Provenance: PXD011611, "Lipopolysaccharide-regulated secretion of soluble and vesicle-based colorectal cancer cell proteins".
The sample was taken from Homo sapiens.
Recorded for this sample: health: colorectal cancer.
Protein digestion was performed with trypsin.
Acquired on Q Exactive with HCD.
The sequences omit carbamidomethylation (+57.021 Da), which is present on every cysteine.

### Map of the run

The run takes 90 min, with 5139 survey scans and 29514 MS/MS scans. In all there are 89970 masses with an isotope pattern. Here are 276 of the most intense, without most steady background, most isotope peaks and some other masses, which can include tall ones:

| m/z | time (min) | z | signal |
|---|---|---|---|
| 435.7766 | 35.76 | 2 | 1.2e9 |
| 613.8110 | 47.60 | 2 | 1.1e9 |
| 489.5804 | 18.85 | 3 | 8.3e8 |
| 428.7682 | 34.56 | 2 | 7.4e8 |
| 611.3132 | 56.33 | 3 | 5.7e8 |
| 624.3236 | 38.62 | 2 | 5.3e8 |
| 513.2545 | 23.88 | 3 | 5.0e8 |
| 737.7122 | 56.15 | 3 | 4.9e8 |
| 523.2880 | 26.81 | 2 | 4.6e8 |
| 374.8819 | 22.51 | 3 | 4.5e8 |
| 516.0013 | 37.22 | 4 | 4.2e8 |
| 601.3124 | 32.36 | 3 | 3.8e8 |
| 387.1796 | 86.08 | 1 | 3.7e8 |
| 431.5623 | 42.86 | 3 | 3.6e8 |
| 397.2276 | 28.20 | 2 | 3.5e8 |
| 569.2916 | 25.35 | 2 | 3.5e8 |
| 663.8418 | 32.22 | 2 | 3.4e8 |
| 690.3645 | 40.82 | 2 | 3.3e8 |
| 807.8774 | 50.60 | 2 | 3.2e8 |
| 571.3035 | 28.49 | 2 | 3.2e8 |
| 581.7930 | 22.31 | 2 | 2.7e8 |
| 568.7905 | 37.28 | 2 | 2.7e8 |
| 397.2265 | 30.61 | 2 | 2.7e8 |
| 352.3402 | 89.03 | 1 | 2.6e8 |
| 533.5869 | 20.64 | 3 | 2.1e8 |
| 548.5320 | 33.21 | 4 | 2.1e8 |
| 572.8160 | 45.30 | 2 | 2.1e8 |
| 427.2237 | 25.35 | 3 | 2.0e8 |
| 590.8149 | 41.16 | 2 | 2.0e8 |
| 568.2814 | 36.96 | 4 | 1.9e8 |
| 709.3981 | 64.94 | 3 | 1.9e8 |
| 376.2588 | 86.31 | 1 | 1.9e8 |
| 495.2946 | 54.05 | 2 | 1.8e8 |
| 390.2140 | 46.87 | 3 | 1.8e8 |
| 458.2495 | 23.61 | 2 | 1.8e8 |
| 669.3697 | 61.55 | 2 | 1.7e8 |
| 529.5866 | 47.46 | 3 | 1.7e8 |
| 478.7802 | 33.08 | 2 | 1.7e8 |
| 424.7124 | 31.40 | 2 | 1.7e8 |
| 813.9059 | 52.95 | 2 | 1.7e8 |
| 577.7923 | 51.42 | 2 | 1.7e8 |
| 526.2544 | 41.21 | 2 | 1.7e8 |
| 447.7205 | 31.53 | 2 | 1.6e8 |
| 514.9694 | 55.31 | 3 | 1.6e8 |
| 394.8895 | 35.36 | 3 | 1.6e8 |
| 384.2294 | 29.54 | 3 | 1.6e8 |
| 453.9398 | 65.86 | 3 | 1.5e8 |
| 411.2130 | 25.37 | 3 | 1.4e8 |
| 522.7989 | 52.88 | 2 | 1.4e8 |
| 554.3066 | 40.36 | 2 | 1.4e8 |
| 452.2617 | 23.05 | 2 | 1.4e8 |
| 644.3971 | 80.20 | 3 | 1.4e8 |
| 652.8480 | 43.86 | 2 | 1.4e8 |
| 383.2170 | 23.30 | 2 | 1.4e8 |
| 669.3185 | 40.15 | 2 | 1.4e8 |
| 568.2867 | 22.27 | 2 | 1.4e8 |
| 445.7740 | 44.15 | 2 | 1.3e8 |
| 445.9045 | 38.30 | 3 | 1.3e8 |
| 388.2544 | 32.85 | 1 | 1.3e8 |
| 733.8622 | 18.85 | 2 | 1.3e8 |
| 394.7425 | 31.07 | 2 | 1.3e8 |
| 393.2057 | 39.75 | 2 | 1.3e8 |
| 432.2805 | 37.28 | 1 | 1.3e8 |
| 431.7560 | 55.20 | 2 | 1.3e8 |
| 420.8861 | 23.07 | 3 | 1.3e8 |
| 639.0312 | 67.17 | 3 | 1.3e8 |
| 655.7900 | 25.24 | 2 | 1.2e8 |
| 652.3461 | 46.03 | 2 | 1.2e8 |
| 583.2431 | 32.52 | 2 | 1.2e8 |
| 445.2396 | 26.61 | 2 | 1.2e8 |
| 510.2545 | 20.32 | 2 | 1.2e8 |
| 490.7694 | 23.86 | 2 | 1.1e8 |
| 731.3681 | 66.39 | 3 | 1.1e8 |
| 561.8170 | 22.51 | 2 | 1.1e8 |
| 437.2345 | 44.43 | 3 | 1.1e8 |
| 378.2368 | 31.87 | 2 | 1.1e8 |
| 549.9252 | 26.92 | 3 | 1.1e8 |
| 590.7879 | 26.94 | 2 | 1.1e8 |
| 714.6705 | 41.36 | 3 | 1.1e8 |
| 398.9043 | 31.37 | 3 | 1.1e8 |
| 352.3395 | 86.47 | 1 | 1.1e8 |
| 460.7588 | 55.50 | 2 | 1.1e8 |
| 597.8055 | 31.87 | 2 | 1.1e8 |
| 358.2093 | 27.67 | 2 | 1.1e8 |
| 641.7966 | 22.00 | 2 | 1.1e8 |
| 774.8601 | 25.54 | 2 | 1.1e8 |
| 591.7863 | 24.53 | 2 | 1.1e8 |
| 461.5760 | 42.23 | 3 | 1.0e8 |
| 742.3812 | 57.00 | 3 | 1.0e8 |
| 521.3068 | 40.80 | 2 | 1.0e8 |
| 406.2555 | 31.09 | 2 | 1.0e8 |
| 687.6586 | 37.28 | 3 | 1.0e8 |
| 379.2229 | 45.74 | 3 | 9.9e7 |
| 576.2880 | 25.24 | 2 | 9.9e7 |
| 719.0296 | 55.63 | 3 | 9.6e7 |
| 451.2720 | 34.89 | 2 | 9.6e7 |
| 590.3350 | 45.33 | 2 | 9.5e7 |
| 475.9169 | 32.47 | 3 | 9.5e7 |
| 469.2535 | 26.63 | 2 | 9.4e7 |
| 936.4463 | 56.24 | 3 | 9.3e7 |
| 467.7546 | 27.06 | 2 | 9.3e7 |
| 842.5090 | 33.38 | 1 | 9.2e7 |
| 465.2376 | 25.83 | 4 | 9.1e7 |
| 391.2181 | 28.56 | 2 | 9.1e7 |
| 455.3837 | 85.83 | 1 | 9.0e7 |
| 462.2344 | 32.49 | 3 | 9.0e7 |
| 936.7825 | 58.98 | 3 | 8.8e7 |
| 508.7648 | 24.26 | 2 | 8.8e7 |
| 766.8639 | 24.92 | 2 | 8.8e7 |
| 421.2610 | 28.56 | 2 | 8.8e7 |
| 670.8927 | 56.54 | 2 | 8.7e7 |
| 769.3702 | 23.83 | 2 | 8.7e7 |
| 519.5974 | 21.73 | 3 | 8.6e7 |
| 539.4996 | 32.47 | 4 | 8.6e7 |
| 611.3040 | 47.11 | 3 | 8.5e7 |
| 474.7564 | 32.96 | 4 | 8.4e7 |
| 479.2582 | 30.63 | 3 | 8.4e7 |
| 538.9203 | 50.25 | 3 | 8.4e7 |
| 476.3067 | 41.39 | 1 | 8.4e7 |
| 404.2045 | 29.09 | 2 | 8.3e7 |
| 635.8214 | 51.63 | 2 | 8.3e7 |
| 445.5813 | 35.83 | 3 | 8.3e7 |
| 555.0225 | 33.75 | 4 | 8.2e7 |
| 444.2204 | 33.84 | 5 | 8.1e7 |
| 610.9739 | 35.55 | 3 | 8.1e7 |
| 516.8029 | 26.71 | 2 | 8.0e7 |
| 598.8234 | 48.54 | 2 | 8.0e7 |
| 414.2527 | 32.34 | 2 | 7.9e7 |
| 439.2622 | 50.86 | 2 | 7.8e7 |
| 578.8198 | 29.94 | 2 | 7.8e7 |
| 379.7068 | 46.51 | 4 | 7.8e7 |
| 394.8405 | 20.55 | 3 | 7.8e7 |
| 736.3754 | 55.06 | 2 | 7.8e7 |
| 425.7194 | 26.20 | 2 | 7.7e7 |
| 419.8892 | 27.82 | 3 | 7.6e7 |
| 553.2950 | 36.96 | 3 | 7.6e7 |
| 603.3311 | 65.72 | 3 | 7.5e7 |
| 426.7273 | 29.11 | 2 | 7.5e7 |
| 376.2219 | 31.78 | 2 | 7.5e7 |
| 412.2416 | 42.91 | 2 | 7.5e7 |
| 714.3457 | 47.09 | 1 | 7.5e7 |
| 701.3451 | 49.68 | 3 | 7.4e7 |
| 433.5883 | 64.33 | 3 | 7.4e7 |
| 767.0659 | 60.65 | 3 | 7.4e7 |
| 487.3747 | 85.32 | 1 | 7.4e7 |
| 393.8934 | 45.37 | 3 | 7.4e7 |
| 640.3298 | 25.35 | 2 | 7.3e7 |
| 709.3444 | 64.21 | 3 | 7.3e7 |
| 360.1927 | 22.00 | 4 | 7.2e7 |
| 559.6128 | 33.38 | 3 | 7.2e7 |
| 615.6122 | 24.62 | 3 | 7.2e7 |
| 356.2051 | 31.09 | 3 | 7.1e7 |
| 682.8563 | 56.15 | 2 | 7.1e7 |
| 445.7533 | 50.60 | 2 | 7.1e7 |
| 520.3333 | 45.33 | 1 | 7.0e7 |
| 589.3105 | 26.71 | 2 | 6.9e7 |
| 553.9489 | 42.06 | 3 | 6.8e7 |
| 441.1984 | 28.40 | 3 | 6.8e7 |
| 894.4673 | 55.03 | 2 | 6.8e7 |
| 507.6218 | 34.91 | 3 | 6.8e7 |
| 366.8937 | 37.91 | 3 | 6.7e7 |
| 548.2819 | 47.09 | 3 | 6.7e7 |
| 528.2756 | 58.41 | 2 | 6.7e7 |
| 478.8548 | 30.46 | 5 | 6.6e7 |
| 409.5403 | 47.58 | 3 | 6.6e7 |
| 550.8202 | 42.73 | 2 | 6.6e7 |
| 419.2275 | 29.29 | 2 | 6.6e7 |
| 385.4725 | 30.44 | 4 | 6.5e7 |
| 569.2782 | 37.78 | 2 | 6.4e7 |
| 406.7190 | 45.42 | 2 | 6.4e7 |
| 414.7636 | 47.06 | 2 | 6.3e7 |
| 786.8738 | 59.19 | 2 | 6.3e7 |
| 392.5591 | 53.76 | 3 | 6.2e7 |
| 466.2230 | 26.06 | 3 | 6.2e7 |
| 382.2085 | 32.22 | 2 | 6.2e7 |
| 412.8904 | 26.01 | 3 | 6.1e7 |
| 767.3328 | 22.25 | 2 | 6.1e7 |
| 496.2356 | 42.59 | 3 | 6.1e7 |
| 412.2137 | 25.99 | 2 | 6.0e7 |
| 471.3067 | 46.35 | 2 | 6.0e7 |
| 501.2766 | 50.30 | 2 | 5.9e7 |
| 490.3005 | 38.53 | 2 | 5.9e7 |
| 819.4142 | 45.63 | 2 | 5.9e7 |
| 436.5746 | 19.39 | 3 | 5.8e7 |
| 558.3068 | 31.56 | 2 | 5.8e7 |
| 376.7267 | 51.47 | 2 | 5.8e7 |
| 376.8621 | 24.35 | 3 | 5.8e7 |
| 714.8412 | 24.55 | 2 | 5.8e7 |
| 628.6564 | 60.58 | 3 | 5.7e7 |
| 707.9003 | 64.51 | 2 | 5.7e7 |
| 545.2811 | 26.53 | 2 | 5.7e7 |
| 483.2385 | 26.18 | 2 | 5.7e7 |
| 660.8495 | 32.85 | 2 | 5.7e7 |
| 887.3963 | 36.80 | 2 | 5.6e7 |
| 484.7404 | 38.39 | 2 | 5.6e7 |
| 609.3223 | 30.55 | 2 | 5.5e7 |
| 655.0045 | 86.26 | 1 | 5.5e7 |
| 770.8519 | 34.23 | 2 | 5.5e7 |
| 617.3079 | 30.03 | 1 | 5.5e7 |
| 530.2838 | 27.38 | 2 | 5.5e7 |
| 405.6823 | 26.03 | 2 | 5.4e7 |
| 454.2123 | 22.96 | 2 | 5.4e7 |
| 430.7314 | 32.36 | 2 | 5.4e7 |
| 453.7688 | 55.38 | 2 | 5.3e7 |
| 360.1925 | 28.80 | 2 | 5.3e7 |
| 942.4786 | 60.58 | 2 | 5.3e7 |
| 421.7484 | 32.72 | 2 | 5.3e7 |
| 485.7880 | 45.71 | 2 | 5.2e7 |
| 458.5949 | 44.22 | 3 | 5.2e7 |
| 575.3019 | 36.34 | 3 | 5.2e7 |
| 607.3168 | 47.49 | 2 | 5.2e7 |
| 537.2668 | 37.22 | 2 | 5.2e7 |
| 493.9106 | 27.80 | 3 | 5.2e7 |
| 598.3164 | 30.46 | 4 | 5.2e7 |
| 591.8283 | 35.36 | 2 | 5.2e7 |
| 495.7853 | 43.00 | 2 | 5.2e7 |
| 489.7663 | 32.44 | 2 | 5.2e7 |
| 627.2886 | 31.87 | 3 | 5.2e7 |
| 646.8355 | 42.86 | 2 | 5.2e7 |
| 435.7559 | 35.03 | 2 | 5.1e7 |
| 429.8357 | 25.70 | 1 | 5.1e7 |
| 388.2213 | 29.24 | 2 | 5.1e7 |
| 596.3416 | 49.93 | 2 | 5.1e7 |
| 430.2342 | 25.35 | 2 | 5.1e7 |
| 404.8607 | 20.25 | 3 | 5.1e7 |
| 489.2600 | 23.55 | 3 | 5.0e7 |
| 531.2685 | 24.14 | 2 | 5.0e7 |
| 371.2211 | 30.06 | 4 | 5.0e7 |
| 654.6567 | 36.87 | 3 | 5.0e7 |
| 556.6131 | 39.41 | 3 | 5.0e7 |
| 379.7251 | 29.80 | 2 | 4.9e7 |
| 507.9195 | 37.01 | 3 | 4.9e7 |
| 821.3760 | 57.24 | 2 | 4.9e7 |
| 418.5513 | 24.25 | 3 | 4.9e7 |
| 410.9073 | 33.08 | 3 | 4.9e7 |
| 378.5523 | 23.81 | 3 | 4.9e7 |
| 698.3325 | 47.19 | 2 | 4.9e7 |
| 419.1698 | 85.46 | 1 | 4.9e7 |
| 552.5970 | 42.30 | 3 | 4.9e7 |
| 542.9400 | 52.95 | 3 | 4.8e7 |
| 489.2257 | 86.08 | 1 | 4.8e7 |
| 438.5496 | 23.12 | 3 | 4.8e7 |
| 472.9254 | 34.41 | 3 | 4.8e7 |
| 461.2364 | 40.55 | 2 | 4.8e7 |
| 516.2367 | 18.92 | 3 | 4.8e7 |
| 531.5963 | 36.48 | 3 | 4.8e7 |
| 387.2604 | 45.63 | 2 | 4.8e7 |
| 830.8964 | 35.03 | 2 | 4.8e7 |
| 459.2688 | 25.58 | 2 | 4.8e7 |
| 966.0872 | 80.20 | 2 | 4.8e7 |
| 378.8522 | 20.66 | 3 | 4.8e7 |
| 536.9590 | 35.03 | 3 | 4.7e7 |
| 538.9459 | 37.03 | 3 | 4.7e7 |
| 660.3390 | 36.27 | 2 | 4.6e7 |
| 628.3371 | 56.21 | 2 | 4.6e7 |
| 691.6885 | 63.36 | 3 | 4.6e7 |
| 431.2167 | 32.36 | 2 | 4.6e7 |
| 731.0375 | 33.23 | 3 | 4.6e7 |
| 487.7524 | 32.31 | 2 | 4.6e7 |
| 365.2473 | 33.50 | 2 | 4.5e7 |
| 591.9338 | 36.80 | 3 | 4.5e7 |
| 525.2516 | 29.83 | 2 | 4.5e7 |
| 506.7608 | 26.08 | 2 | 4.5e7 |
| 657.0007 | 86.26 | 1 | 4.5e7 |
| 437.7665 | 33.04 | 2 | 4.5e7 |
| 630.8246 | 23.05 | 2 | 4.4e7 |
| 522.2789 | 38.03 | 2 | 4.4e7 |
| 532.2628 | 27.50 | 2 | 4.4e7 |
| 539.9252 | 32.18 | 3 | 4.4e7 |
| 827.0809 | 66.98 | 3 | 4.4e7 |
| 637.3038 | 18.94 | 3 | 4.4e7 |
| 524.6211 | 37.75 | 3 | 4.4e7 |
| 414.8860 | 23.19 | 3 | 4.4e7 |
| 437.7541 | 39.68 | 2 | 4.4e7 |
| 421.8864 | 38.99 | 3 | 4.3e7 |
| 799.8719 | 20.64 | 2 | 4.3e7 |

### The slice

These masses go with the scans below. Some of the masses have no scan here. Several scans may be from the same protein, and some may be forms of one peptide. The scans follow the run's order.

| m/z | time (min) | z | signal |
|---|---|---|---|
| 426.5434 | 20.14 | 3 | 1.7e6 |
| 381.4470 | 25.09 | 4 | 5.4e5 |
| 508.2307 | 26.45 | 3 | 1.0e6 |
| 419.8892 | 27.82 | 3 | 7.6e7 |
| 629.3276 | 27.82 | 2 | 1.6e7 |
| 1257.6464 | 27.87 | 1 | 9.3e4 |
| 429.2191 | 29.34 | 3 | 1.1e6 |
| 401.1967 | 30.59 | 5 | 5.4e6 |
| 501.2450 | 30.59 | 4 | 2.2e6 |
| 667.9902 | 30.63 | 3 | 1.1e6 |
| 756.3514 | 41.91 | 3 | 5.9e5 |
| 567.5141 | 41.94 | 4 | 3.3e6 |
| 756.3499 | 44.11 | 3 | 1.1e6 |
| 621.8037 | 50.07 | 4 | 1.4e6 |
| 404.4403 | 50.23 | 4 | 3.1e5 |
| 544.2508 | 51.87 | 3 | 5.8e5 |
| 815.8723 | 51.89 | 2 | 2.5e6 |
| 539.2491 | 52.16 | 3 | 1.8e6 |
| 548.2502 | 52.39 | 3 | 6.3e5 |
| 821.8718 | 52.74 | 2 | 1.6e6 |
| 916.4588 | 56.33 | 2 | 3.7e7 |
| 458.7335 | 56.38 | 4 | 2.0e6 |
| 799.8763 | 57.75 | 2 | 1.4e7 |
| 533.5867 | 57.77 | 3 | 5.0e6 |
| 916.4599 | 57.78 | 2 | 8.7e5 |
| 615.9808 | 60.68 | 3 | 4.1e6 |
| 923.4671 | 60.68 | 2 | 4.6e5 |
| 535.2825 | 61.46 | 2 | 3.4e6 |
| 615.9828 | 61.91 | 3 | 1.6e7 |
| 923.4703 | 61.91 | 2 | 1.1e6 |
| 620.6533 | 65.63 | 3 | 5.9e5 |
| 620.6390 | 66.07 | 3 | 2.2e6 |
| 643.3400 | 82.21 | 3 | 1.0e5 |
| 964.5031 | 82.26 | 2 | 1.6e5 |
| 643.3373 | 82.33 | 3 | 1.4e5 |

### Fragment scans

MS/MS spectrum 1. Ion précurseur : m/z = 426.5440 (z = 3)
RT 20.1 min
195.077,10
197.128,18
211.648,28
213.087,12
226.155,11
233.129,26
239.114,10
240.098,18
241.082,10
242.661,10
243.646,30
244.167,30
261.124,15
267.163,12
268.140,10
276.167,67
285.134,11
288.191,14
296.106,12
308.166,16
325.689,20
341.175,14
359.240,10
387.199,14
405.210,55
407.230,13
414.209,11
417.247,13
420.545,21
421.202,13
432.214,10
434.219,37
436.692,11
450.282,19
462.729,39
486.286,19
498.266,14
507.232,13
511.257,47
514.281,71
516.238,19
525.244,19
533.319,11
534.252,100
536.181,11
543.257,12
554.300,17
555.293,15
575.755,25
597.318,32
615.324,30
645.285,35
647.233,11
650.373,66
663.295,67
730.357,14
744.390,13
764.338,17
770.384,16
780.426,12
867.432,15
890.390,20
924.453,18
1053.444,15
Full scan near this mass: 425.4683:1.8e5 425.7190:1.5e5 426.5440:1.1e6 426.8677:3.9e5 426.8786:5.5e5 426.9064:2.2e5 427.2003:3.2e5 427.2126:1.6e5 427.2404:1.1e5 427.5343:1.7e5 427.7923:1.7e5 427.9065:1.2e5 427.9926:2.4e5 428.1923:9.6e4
Fragment assignments:
276.167  y2
308.166  b5^2
387.199  y3-18
405.210  y3
420.545  precursor-18^3
450.282  b4-64
486.286  a4
514.281  b4
516.238  y4-18
534.252  y4
543.257  b9-18^2
597.318  b5-18
615.324  b5
645.285  y5-18
663.295  y5
764.338  y6
Peptide call: M(ox)RPLTEEETR (0.75)
Protein: 60S ribosome subunit biogenesis protein NIP7 homolog (NIP7, Q9Y221), if the peptide is right

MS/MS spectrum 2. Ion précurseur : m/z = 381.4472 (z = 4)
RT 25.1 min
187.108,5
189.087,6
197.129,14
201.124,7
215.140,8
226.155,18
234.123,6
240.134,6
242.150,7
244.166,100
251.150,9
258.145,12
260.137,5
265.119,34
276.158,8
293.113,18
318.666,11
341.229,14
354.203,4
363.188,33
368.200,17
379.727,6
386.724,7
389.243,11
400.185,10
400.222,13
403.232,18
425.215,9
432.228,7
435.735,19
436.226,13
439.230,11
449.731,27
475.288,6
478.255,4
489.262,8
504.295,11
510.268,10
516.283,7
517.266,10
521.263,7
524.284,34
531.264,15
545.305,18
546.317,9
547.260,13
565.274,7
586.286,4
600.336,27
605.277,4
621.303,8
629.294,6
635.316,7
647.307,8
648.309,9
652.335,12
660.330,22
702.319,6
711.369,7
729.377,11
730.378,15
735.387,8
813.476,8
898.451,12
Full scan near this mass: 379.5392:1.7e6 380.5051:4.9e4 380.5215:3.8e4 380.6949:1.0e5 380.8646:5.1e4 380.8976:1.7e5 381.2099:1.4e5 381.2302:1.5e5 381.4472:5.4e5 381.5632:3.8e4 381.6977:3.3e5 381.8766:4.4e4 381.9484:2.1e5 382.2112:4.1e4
Fragment assignments:
251.150  b2
258.145  y2-18
276.158  y2
318.666  b5^2
363.188  y3
368.200  b6^2
449.731  b7^2
531.264  b8^2
735.387  b6
898.451  b7
Peptide call: LHNDRVYYVSEK (0.99)
Protein: 60S ribosome subunit biogenesis protein NIP7 homolog (NIP7, Q9Y221)

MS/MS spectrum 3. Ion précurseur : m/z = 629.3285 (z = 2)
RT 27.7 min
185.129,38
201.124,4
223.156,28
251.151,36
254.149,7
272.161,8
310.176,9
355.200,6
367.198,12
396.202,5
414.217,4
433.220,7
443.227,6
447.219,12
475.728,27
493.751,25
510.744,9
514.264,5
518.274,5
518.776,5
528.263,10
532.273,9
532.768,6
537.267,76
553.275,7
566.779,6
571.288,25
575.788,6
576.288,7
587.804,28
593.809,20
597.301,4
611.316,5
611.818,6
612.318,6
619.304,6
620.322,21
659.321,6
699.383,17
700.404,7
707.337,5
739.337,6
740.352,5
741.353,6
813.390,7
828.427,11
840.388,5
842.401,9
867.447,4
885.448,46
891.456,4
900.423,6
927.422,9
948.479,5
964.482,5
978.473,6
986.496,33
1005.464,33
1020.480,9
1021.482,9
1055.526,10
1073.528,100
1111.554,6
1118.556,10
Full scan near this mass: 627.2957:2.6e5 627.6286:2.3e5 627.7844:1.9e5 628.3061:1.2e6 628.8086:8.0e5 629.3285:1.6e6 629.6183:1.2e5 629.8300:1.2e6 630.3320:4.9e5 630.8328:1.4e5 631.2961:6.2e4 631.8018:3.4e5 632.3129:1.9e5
Fragment assignments:
185.129  b2
201.124  internal LS
254.149  b3-18
272.161  b3
310.176  y2
355.200  b4-18
367.198  y3
443.227  y8^2
493.751  y9^2
514.264  y4
528.263  y10-18^2
537.267  y10^2
571.288  y5
593.809  y11^2
620.322  precursor-18^2
699.383  y6
828.427  y7
885.448  y8
891.456  b9
948.479  b10
986.496  y9
1055.526  y10-18
1073.528  y10
Peptide call: ALSTGEKGFGYK (0.99)
Protein: Peptidyl-prolyl cis-trans isomerase A (PPIA, P62937)

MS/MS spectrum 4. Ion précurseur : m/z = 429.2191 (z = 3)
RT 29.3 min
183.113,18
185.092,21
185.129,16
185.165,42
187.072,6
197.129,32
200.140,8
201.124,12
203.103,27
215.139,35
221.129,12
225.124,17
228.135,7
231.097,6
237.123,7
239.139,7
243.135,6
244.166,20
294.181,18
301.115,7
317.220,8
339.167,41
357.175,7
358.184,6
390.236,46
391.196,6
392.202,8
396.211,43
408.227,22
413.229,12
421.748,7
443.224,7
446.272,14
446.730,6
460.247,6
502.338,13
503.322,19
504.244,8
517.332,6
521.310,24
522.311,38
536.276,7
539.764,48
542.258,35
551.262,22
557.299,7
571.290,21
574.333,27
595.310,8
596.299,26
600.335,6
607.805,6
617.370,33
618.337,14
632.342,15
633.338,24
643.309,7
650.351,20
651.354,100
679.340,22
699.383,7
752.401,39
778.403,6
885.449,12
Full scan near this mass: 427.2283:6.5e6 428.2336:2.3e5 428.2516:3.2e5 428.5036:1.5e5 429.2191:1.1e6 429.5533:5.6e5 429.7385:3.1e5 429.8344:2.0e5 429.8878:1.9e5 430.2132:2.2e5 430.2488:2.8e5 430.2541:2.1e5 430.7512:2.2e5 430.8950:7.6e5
Fragment assignments:
185.129  b2
358.184  b7^2
443.224  y8^2
542.258  y10-18^2
551.262  y10^2
571.290  y5
607.805  y11^2
699.383  y6
885.449  y8
Peptide call: ALS(fo)TGEKGFGYK (0.25); else ALST(fo)GEKGFGYK (0.15)
Protein: Peptidyl-prolyl cis-trans isomerase A (PPIA, P62937), if the peptide is right

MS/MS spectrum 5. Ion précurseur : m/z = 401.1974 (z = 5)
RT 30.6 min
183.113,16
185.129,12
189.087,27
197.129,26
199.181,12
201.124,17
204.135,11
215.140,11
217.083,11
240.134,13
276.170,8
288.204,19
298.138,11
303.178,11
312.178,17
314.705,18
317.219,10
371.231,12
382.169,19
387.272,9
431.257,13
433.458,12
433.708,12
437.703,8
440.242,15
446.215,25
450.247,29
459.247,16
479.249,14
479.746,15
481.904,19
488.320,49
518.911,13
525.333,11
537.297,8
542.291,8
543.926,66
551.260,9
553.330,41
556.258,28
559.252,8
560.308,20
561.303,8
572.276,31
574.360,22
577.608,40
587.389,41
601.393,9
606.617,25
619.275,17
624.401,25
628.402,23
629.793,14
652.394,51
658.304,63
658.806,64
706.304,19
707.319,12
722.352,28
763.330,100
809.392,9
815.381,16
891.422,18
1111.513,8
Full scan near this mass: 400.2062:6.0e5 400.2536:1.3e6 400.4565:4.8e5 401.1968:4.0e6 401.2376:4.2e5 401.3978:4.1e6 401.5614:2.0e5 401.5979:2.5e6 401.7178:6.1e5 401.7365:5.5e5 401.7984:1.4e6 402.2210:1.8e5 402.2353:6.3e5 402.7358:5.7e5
Relative to scan 3, this peptide measures about 744.31 Da heavier. Recurring here: that scan's b2. Shifted by that mass, divided by the ion's charge: that scan's y3 to 1111.513 (y9 here), y8^2 to 815.381 (y14^2 here).
Fragment assignments:
183.113  internal LS-18
185.129  b2
189.087  internal ST
201.124  internal LS
312.178  y2
382.169  y6^2
437.703  y7-17^2
446.215  y7^2
459.247  y3
481.904  y12^3
543.926  y14^3
556.258  y9^2
577.608  y15^3
606.617  y16^3
619.275  y4
629.793  y10^2
658.304  y11^2
658.806  y11^2+i
706.304  y5
722.352  y12^2
763.330  y6
815.381  y14^2
891.422  y7
1111.513  y9
Peptide call: ALSTGEKGFGYKGSCFHR (0.99)
Protein: Peptidyl-prolyl cis-trans isomerase A (PPIA, P62937)

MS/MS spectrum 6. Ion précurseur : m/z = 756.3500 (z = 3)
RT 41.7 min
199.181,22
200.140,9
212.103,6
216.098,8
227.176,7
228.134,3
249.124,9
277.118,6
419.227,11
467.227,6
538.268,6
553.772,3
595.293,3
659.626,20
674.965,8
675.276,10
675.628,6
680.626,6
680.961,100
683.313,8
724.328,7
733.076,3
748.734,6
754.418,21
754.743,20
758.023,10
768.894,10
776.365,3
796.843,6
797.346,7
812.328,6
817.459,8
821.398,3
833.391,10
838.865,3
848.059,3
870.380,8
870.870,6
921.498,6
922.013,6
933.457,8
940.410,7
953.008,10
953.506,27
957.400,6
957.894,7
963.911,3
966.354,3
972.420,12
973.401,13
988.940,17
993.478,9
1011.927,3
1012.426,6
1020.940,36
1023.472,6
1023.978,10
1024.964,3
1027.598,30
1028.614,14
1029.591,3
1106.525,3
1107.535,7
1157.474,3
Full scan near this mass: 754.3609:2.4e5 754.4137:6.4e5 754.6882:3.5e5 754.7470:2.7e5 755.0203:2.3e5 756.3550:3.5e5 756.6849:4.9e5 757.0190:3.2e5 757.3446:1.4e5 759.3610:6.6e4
Fragment assignments:
199.181  a2
227.176  b2
419.227  y5
538.268  y10^2
680.961  y19^3
796.843  y15^2
797.346  y15^2+i
870.380  y16^2
940.410  y18-64^2
963.911  y18-17^2
972.420  y18^2
988.940  y19-64^2
1011.927  y19-18^2
1012.426  y19-17^2
1020.940  y19^2
1023.472  b19-18^2
1023.978  b19-18^2+i
Peptide call: IIPGFM(ox)CQGGDFTRHN(deam)GTGGK (0.75)
Protein: Peptidyl-prolyl cis-trans isomerase A (PPIA, P62937), if the peptide is right

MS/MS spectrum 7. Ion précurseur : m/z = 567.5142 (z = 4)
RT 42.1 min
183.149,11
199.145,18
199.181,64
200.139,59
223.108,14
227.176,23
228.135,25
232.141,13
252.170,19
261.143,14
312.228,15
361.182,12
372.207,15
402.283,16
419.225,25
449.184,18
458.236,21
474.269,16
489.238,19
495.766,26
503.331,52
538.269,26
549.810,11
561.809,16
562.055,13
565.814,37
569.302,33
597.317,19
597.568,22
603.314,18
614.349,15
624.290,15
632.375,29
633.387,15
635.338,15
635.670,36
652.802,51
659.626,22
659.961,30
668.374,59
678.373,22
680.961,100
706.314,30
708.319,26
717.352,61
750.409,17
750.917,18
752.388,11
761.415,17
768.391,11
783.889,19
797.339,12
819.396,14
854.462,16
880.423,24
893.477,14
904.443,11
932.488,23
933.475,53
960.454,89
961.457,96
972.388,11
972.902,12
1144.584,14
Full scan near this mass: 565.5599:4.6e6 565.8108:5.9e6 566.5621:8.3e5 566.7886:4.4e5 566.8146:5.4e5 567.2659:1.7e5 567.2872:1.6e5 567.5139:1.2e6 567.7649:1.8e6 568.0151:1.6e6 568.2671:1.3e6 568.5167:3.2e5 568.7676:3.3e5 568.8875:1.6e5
Fragment assignments:
199.181  a2
227.176  b2
419.225  y5
538.269  y10^2
624.290  y12^2
652.802  y13^2
680.961  y19^3
708.319  y14-17^2
Peptide call: IIPGFM(ox)CQGGDFTRHN(deam)GTGGK (0.55); else IIP(ox)GFMCQGGDFTRHN(deam)GTGGK (0.20)
Protein: Peptidyl-prolyl cis-trans isomerase A (PPIA, P62937), if the peptide is right

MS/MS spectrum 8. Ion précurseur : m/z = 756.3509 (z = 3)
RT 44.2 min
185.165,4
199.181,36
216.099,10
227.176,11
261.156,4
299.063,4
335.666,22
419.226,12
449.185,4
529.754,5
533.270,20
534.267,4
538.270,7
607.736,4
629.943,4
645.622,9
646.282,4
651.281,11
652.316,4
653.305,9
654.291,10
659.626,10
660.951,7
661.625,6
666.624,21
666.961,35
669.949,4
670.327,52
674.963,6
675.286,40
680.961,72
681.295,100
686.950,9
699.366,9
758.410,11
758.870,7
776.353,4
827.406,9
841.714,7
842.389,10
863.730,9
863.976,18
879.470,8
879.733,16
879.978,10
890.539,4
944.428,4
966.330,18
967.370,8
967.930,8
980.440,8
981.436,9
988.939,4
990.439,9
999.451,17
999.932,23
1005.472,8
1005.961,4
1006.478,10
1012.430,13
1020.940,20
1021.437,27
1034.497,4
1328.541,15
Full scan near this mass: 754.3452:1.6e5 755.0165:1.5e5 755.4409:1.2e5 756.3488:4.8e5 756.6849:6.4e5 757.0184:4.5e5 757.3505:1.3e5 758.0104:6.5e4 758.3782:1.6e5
Fragment assignments:
199.181  a2
216.099  internal GTG
227.176  b2
261.156  y3
335.666  y7^2
419.226  y5
449.185  internal PGFM(ox)
529.754  y10-17^2
533.270  y6
538.270  y10^2
652.316  y7-18
653.305  y7-17
670.327  y7
680.961  y19^3
681.295  y19^3+i
944.428  b17-18^2
988.939  y19-64^2
1012.430  y19-17^2
1020.940  y19^2
1021.437  y19^2+i
Peptide call: IIPGFM(ox)CQGGDFTR(cit)HNGTGGK (0.35); else IIP(ox)GFMCQGGDFTR(cit)HNGTGGK (0.05)
Protein: Peptidyl-prolyl cis-trans isomerase A (PPIA, P62937), if the peptide is right

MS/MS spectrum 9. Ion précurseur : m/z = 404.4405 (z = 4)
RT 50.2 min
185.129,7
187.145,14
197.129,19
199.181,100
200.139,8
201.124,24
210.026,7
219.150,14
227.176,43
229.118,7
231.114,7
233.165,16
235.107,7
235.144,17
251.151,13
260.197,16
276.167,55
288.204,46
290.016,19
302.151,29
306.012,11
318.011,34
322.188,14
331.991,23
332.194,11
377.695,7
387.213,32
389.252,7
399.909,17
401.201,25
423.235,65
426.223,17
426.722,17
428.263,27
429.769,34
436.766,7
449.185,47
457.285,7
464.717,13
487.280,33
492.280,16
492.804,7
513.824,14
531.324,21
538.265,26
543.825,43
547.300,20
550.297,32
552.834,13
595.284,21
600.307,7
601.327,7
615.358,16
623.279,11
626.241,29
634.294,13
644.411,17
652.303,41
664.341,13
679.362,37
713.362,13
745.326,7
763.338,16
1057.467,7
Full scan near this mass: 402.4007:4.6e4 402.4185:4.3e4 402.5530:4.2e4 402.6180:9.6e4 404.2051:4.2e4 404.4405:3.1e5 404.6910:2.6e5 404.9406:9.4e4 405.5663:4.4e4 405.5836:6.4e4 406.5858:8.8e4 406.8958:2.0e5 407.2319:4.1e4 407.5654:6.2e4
Fragment assignments:
199.181  a2
227.176  b2
276.167  y2
302.151  internal PGF
423.235  y3
449.185  internal PGFM(ox)
538.265  y4
595.284  y5
634.294  y6-18
652.303  y6
763.338  y7-17
Peptide call: IIPGFM(ox)CQGGDFTR (0.90)
Protein: Peptidyl-prolyl cis-trans isomerase A (PPIA, P62937) (or a close relative)

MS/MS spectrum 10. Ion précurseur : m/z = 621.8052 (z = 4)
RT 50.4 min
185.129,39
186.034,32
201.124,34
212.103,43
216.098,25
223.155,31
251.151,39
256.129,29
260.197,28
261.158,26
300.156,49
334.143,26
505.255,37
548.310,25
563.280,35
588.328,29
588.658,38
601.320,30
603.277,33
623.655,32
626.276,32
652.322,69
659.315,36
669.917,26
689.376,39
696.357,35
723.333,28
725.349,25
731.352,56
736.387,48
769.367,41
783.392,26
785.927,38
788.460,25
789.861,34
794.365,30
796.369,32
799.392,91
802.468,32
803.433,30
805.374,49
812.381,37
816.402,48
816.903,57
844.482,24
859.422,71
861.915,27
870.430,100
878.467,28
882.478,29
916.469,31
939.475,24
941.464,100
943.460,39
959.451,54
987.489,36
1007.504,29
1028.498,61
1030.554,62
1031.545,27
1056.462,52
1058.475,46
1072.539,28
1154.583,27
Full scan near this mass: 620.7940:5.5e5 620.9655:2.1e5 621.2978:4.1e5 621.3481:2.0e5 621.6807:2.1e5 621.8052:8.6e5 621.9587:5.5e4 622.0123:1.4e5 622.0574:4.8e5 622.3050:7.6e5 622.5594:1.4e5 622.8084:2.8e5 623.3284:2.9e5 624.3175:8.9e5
Fragment assignments:
260.197  y2
816.402  y13^2
816.903  y13^2+i
878.467  y7
916.469  y15^2
1007.504  y8
1056.462  b19^2
1154.583  y9
Peptide call: HN(deam)GTGGKSIYGEKFEDENFILK (0.75)
Protein: Peptidyl-prolyl cis-trans isomerase A (PPIA, P62937), if the peptide is right

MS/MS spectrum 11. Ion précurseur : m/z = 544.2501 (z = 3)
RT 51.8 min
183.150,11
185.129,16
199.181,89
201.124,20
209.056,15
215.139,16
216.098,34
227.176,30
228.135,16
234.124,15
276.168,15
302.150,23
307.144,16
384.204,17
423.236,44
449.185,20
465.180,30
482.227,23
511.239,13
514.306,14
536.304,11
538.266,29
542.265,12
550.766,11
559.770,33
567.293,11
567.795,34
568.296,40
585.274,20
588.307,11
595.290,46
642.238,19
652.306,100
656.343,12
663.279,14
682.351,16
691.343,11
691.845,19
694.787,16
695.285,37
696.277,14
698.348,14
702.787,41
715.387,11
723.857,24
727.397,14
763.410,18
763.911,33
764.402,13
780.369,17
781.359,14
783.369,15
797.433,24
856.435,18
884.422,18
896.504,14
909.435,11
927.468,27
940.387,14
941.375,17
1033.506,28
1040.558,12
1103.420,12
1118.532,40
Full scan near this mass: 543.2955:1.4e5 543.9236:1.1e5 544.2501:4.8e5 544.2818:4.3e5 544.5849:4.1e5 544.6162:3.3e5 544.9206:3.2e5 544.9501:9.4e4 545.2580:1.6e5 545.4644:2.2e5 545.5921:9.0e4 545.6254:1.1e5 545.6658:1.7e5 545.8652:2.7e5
Against scan 9, the neutral mass is about 16.00 Da heavier. The peaks in common include scan 9's b2, y2, y3, y4, y5 and y6.
Fragment assignments:
199.181  a2
227.176  b2
276.168  y2
302.150  internal PGF
423.236  y3
465.180  internal PGFM(diox)
538.266  y4
595.290  y5
652.306  y6
691.343  b6
702.787  y12^2
780.369  y7
940.387  y8
1103.420  y9
Peptide call: IIPGFM(diox)CQGGDFTR (0.90)
Protein: Peptidyl-prolyl cis-trans isomerase A (PPIA, P62937) (or a close relative)

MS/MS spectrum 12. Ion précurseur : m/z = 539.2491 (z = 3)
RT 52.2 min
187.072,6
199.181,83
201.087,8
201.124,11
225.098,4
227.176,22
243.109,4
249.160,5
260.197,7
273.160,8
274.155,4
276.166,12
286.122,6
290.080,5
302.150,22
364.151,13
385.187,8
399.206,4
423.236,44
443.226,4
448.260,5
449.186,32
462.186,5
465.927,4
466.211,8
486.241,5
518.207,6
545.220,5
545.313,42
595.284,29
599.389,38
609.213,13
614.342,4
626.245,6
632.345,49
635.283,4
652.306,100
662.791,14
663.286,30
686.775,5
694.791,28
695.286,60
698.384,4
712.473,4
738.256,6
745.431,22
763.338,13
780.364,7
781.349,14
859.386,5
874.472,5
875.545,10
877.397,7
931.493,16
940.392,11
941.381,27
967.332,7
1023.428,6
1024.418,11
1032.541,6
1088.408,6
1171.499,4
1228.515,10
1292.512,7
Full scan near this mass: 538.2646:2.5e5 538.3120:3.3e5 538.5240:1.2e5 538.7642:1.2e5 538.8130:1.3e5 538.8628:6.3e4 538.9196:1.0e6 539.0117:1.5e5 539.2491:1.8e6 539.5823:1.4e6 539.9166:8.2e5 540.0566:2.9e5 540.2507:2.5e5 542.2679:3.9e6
Against scan 9, the neutral mass is about 0.99 Da heavier. The peaks in common include that scan's b2, y2, y3, y5 and y6.
Fragment assignments:
187.072  internal Q(deam)G
199.181  a2
227.176  b2
276.166  y2
290.080  internal CQ(deam)
302.150  internal PGF
364.151  internal DFT
423.236  y3
449.186  internal PGFM(ox)
462.186  y8-18^2
595.284  y5
609.213  internal PGFM(ox)C
635.283  y6-17
652.306  y6
663.286  y12-64^2
686.775  y12-17^2
695.286  y12^2
738.256  internal PGFM(ox)CQ(deam)
763.338  y7-18
781.349  y7
941.381  y8
1024.418  y9-64
1088.408  y9
1228.515  y11-64
1292.512  y11
Peptide call: IIPGFM(ox)CQ(deam)GGDFTR (0.85); else IIP(ox)GFMCQ(deam)GGDFTR (0.10); else IIPGFM(ox)CQGGDFTR with an M+1 precursor (0.05)
Protein: Peptidyl-prolyl cis-trans isomerase A (PPIA, P62937) (or a close relative)

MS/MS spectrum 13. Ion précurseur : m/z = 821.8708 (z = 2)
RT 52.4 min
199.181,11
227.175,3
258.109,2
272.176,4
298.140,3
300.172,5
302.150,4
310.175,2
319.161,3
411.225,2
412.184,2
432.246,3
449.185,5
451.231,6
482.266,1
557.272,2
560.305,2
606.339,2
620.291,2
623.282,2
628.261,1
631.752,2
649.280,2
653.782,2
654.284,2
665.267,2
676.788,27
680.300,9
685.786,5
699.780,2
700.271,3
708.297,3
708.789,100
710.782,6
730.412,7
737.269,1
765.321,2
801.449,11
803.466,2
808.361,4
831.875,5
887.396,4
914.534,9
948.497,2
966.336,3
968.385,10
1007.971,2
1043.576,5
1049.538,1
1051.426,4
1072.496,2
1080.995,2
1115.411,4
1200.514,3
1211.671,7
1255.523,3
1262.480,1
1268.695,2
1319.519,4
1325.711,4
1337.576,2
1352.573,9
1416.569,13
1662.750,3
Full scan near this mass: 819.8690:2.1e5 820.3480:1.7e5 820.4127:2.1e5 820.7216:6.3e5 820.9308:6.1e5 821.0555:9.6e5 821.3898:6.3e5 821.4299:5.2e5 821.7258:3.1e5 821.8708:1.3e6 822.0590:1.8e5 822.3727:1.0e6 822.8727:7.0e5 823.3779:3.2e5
Against scan 9, this peptide measures about 27.99 Da heavier. The peaks in common include that scan's b2. Moved by the same mass: scan 9's y3 to 451.231, y5 to 623.282, y6 to 680.300.
Fragment assignments:
199.181  a2
227.175  b2
302.150  internal PGF
449.185  internal PGFM(ox)
451.231  y3
623.282  y5
631.752  y10^2
676.788  y12-64^2
680.300  y6
699.780  y12-18^2
700.271  y12-17^2
708.789  y12^2
765.321  y13^2
808.361  y7
968.385  y8
1051.426  y9-64
1255.523  y11-64
1262.480  y10
1319.519  y11
1352.573  y12-64
1416.569  y12
Peptide call: IIPGFM(ox)CQGGDFT(fo)R (0.85)
Protein: Peptidyl-prolyl cis-trans isomerase A (PPIA, P62937) (or a close relative)

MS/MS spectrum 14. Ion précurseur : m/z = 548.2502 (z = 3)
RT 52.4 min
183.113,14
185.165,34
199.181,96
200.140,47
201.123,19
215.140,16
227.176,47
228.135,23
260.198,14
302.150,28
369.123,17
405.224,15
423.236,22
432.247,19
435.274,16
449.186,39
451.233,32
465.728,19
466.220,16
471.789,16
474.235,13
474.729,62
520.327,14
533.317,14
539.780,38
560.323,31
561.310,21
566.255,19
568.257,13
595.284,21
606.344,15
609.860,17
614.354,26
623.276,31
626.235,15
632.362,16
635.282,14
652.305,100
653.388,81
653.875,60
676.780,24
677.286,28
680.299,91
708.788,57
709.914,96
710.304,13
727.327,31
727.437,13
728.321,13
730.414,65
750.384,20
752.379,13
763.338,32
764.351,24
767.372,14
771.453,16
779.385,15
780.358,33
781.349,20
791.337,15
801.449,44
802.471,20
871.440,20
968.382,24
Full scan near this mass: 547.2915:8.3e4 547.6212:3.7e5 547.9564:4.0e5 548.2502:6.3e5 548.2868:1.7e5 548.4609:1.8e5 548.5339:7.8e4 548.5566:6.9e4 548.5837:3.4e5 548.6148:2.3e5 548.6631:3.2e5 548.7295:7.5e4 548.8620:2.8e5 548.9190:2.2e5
Fragment assignments:
199.181  a2
227.176  b2
302.150  internal PGF
449.186  internal PGFM(ox)
451.233  y3
566.255  y4
623.276  y5
680.299  y6
708.788  y12^2
791.337  y7-17
968.382  y8
Peptide call: IIPGFM(ox)CQGGDFT(fo)R (0.25); else IIP(ox)GFMCQGGDFT(fo)R (0.05)
Protein: Peptidyl-prolyl cis-trans isomerase A (PPIA, P62937) (or a close relative), if the peptide is right

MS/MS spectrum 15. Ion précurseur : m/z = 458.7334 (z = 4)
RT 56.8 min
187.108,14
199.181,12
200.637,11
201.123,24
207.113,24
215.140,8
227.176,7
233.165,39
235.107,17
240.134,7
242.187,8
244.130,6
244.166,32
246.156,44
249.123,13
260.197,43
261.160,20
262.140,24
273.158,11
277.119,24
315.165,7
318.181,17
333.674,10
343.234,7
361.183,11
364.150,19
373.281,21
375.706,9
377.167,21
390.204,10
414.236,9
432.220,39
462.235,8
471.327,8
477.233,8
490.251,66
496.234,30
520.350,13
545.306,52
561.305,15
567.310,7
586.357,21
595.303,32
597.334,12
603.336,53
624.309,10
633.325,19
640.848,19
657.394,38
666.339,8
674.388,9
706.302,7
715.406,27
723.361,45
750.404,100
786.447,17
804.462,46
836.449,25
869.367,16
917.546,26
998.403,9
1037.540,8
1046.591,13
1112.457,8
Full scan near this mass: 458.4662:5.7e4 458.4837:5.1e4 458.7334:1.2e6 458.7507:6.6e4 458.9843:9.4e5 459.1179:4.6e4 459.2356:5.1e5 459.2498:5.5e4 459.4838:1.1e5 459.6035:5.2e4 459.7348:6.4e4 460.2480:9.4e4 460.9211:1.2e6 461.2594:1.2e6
Fragment assignments:
201.123  b2
242.187  y2-18
260.197  y2
373.281  y3
490.251  y12^3
520.350  y4
633.325  y10-17^2
Peptide call: SIYGEKFEDENFILK (0.90)
Protein: Peptidyl-prolyl cis-trans isomerase A (PPIA, P62937)

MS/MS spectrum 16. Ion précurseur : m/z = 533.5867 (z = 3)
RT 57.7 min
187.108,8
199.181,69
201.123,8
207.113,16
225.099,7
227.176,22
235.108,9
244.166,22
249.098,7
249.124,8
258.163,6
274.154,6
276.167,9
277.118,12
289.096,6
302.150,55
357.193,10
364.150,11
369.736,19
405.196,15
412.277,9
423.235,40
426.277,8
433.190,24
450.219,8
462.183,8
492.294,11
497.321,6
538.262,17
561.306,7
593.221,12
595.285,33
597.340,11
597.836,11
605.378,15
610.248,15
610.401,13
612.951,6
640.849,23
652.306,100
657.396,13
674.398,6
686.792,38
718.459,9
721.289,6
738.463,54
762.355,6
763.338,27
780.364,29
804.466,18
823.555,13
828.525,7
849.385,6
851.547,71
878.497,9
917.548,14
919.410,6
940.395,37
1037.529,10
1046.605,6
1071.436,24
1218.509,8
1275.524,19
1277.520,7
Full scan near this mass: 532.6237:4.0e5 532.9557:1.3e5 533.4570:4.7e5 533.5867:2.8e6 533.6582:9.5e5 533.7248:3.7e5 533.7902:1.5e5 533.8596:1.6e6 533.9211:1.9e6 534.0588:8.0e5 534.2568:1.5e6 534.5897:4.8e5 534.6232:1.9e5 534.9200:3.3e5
Relative to scan 9, this peptide measures about 15.99 Da lighter. Recurring here: scan 9's b2, y2, y3, y4, y5 and y6.
Fragment assignments:
199.181  a2
227.176  b2
249.124  internal FT
276.167  y2
289.096  internal CQ
302.150  internal PGF
364.150  internal DFT
423.235  y3
433.190  internal PGFM
462.183  y8-17^2
538.262  y4
593.221  internal PGFMC
595.285  y5
652.306  y6
686.792  y12^2
762.355  y7-18
763.338  y7-17
780.364  y7
940.395  y8
1071.436  y9
1218.509  y10
1275.524  y11
Peptide call: IIPGFMCQGGDFTR (0.99)
Protein: Peptidyl-prolyl cis-trans isomerase A (PPIA, P62937) (or a close relative)

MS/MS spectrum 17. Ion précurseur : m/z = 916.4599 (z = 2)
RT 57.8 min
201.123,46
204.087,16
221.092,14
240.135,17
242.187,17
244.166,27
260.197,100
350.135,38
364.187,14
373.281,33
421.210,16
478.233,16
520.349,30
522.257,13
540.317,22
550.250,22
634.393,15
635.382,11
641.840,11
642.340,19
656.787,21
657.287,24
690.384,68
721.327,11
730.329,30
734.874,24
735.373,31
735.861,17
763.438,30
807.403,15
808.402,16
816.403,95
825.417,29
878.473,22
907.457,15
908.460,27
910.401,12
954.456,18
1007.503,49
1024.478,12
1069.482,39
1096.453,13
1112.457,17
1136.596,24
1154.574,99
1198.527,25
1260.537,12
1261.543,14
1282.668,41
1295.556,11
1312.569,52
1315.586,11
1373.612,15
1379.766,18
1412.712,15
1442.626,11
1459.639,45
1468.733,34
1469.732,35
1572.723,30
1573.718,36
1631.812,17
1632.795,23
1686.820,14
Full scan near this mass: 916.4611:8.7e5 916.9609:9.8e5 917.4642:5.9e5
Same neutral mass as scan 15, at another charge. Recurring here: that scan's b2, y2, y3 and y4.
Fragment assignments:
201.123  b2
221.092  internal YG
242.187  y2-18
260.197  y2
350.135  internal YGE
364.187  b3
373.281  y3
421.210  b4
478.233  internal YGEK
520.349  y4
522.257  a5
550.250  b5
634.393  y5
641.840  y10^2
656.787  b11^2
657.287  b11^2+i
730.329  b12^2
734.874  y12^2
735.373  y12^2+i
763.438  y6
807.403  b7-18
816.403  y13^2
825.417  b7
907.457  precursor-18^2
954.456  b8
1007.503  y8
1069.482  b9
1154.574  y9
1198.527  b10
1282.668  y10
1295.556  b11-17
1312.569  b11
1442.626  b12-17
1459.639  b12
1468.733  y12
1469.732  y12+i
1572.723  b13
1573.718  b13+i
1631.812  y13
Peptide call: SIYGEKFEDENFILK (0.99)
Protein: Peptidyl-prolyl cis-trans isomerase A (PPIA, P62937)

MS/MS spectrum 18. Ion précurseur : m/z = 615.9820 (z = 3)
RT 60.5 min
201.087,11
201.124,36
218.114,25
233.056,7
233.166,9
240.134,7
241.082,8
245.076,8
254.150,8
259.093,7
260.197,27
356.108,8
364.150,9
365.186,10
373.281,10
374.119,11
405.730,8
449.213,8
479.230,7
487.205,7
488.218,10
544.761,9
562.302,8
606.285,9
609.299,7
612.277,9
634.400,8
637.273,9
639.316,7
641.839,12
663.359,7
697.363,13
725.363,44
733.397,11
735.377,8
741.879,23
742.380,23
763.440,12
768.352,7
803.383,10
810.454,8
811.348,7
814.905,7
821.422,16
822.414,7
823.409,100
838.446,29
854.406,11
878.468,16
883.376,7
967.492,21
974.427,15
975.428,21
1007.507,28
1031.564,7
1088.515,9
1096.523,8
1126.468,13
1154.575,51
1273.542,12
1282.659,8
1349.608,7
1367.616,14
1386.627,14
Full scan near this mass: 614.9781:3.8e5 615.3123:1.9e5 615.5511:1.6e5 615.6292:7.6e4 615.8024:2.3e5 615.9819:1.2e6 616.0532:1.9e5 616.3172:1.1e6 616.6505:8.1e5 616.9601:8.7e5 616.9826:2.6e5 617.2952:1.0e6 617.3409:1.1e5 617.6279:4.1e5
Compared with scan 17, this peptide measures about 14.02 Da heavier. Shared peaks include scan 17's y2, y3, y5, y6, y8, y9, y10 and y10^2. Moved by the same mass, divided by the ion's charge: scan 17's y12^2 to 741.879, y13^2 to 823.409.
Fragment assignments:
201.124  b2
260.197  y2
356.108  internal EDE-18
364.150  internal YGE(me)
373.281  y3
374.119  internal EDE
634.400  y5
641.839  y10^2
741.879  y12^2
742.380  y12^2+i
763.440  y6
814.905  y13-17^2
821.422  b7-18
823.409  y13^2
878.468  y7
1007.507  y8
1154.575  y9
1282.659  y10
Peptide call: SIYGE(me)KFEDENFILK (0.85)
Protein: Peptidyl-prolyl cis-trans isomerase A (PPIA, P62937)

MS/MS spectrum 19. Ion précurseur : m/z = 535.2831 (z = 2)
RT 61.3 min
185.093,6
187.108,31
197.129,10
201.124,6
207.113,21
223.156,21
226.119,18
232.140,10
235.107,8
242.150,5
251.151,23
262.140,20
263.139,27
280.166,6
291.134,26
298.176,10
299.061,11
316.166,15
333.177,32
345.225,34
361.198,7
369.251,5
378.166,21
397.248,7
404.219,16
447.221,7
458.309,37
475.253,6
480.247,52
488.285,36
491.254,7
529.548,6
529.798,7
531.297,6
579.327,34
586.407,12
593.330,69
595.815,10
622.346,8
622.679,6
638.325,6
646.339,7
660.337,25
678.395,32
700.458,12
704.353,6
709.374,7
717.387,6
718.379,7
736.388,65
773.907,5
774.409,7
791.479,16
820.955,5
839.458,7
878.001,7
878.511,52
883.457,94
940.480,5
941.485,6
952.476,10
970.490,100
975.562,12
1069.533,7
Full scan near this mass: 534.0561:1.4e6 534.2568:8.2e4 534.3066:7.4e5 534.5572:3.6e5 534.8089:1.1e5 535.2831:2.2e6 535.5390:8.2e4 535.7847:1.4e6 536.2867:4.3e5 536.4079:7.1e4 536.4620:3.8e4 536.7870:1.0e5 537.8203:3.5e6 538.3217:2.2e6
Fragment assignments:
187.108  b2
207.113  internal SF-28
235.107  internal SF
262.140  y2
263.139  internal FE(me)-28
291.134  internal FE(me)
316.166  b3-18
333.177  y3
378.166  internal SFE(me)
404.219  internal FE(me)L
475.253  internal E(me)LFA
480.247  y4
491.254  internal SFE(me)L
593.330  y5
718.379  y6-18
736.388  y6
883.457  y7
952.476  y8-18
970.490  y8
Peptide call: VSFE(me)LFADK (0.90)
Protein: Peptidyl-prolyl cis-trans isomerase A (PPIA, P62937)

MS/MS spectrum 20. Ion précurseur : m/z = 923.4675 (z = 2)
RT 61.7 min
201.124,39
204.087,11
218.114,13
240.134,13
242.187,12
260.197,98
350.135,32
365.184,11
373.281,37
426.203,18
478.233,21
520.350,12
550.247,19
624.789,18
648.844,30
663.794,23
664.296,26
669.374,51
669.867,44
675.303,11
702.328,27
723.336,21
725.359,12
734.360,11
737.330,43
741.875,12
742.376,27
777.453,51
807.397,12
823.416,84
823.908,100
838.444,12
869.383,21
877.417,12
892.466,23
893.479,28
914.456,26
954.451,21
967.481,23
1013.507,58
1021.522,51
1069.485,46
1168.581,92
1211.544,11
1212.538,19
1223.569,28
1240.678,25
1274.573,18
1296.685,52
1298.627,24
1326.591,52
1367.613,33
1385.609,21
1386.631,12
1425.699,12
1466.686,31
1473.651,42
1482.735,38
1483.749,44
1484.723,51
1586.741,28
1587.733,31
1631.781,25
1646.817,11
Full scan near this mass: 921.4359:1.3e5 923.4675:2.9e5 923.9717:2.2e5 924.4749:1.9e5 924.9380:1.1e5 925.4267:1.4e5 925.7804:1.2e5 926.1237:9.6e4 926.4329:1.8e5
The same neutral mass as scan 18, in a different charge state. A modification may sit on another residue here, which would move the fragments between the two sites. Recurring here: scan 18's b2, y2, y3, y12^2 and y13^2.
Fragment assignments:
201.124  b2
242.187  y2-18
260.197  y2
350.135  internal YGE
373.281  y3
478.233  internal YGEK
520.350  y4
550.247  b5
648.844  y10^2
663.794  b11^2
664.296  b11^2+i
737.330  b12^2
741.875  y12^2
777.453  y6
807.397  b7-18
823.416  y13^2
892.466  y7
914.456  precursor-18^2
954.451  b8
1021.522  y8
1069.485  b9
1168.581  y9
1212.538  b10
1296.685  y10
1326.591  b11
1473.651  b12
1482.735  y12
1483.749  y12+i
1586.741  b13
1587.733  b13+i
Peptide call: SIYGEKFEDE(me)NFILK (0.90)
Protein: Peptidyl-prolyl cis-trans isomerase A (PPIA, P62937)

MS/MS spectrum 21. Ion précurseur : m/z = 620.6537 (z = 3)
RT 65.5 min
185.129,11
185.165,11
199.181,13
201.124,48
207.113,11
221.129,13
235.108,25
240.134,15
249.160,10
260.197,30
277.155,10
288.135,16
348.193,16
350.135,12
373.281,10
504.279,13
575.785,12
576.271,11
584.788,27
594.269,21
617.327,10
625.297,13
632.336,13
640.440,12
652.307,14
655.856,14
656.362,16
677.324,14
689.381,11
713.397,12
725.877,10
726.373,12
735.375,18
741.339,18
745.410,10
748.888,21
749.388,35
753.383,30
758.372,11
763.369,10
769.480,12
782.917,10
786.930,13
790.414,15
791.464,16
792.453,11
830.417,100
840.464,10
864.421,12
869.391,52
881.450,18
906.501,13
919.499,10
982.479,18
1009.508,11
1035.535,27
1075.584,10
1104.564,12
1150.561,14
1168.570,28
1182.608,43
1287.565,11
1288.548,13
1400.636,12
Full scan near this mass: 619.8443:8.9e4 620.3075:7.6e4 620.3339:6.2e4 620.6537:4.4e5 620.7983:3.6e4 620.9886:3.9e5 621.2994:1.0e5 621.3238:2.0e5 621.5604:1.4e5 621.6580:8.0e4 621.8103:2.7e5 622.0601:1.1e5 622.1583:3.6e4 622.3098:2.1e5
Fragment assignments: nothing assigned
Peptide call: unassigned

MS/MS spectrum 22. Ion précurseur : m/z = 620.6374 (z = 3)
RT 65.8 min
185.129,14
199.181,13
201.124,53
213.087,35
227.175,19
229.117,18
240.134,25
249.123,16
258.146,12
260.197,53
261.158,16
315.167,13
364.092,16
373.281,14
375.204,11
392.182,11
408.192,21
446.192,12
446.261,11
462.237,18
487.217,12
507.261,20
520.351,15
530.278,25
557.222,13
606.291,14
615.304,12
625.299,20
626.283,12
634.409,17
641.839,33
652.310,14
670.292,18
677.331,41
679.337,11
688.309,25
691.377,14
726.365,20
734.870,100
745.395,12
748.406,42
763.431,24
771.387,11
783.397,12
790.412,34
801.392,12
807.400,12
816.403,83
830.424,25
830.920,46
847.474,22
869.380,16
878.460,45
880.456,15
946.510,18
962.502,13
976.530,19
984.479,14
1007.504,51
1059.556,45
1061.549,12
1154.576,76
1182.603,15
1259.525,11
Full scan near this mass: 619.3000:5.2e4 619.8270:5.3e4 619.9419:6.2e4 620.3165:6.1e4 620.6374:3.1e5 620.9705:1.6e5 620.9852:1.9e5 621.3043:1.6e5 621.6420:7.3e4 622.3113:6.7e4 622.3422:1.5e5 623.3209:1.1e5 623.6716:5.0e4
Compared with scan 17, this peptide measures about 27.99 Da heavier. Recurring here: that scan's y3, y4, y6, y8, y9, y10^2, y12^2 and y13^2. Shifted by that mass: that scan's b3 to 392.182.
Fragment assignments:
201.124  a2
229.117  b2
260.197  y2
315.167  internal GEK
373.281  y3
375.204  internal NFI
392.182  b3
462.237  internal GEKF
520.351  y4
641.839  y10^2
734.870  y12^2
763.431  y6
807.400  y13-18^2
816.403  y13^2
878.460  y7
1007.504  y8
1154.576  y9
Peptide call: S(fo)IYGEKFEDENFILK (0.55); else (fo)-SIYGEKFEDENFILK (0.35)
Protein: Peptidyl-prolyl cis-trans isomerase A (PPIA, P62937)

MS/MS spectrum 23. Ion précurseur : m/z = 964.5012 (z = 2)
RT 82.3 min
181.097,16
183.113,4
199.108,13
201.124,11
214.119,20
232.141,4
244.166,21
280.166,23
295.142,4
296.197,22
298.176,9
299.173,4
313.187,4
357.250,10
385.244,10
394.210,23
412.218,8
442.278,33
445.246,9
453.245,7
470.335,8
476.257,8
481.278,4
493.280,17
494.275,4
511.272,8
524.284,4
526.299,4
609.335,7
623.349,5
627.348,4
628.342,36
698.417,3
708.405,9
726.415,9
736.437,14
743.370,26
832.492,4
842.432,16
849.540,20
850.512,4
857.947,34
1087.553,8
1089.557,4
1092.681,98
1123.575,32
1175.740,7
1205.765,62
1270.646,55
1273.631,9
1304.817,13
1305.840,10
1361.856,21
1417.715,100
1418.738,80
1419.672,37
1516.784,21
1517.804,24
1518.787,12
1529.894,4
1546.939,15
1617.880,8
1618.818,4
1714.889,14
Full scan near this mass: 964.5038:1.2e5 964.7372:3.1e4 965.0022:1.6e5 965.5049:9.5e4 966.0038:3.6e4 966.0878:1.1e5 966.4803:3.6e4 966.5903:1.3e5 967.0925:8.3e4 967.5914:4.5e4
Fragment assignments:
214.119  b2
232.141  y2
280.166  internal PTV-18
298.176  internal PTV
394.210  b4-18
412.218  b4
442.278  y4
445.246  internal PTVF
493.280  b5-18
628.342  y6
743.370  y7
842.432  y8
857.947  y16^2
1123.575  y11
1270.646  y12
1417.715  y13
1516.784  y14
1714.889  y16
Peptide call: VNPTVFFD(-h2o)IAVDGEPLGR (0.85)
Protein: Peptidyl-prolyl cis-trans isomerase A (PPIA, P62937)

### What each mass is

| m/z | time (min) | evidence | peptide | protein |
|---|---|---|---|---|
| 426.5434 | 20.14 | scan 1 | M(ox)RPLTEEETR (uncertain) | NIP7, if the peptide is right |
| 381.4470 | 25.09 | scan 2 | LHNDRVYYVSEK | NIP7 |
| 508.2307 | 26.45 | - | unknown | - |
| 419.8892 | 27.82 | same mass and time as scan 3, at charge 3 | ALSTGEKGFGYK | PPIA |
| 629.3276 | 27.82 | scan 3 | ALSTGEKGFGYK | PPIA |
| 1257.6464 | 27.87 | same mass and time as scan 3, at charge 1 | ALSTGEKGFGYK | PPIA |
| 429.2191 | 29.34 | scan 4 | ALS(fo)TGEKGFGYK (only a guess) | PPIA, if the peptide is right |
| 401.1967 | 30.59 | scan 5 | ALSTGEKGFGYKGSCFHR | PPIA |
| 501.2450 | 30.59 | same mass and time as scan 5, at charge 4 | ALSTGEKGFGYKGSCFHR | PPIA |
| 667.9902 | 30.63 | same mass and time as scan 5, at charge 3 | ALSTGEKGFGYKGSCFHR | PPIA |
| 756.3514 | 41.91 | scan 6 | IIPGFM(ox)CQGGDFTRHN(deam)GTGGK (uncertain) | PPIA, if the peptide is right |
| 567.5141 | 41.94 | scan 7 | IIPGFM(ox)CQGGDFTRHN(deam)GTGGK (uncertain) | PPIA, if the peptide is right |
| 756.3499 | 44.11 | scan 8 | IIPGFM(ox)CQGGDFTR(cit)HNGTGGK (only a guess) | PPIA, if the peptide is right |
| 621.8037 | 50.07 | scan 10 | HN(deam)GTGGKSIYGEKFEDENFILK (uncertain) | PPIA, if the peptide is right |
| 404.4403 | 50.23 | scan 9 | IIPGFM(ox)CQGGDFTR | PPIA (or a close relative) |
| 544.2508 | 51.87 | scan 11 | IIPGFM(diox)CQGGDFTR | PPIA (or a close relative) |
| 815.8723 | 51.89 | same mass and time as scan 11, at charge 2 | IIPGFM(diox)CQGGDFTR | PPIA (or a close relative) |
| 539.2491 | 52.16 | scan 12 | IIPGFM(ox)CQ(deam)GGDFTR (modification uncertain) | PPIA (or a close relative) |
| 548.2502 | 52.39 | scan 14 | IIPGFM(ox)CQGGDFT(fo)R (only a guess) | PPIA (or a close relative), if the peptide is right |
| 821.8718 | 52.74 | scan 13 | IIPGFM(ox)CQGGDFT(fo)R | PPIA (or a close relative) |
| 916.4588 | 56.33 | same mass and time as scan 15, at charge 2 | SIYGEKFEDENFILK | PPIA |
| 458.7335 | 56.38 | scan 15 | SIYGEKFEDENFILK | PPIA |
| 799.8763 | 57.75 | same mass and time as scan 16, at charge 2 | IIPGFMCQGGDFTR | PPIA (or a close relative) |
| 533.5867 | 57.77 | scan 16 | IIPGFMCQGGDFTR | PPIA (or a close relative) |
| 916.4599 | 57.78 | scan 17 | SIYGEKFEDENFILK | PPIA |
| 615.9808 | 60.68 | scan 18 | SIYGE(me)KFEDENFILK | PPIA |
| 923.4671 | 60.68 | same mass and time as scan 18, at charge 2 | SIYGE(me)KFEDENFILK | PPIA |
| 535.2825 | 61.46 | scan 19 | VSFE(me)LFADK | PPIA |
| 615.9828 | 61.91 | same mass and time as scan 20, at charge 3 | SIYGEKFEDE(me)NFILK | PPIA |
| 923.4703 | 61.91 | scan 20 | SIYGEKFEDE(me)NFILK | PPIA |
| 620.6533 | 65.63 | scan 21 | unknown | - |
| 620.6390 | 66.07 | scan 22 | S(fo)IYGEKFEDENFILK (site uncertain) | PPIA |
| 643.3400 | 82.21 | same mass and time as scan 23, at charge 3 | VNPTVFFD(-h2o)IAVDGEPLGR | PPIA |
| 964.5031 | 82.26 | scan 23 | VNPTVFFD(-h2o)IAVDGEPLGR | PPIA |
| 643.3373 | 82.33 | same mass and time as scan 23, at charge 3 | VNPTVFFD(-h2o)IAVDGEPLGR | PPIA |

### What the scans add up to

- Scans 3, 5, 9, 11, 12, 13, 15, 16, 17, 18, 19, 20, 22 and 23: 6 peptides of Peptidyl-prolyl cis-trans isomerase A (PPIA, P62937). These scans cover residues 2-28, 38-69 and 77-91 of its 165 residues. 1 of the peptides could also come from a close relative. Scans 4, 6, 7, 8, 10 and 14 may belong here too.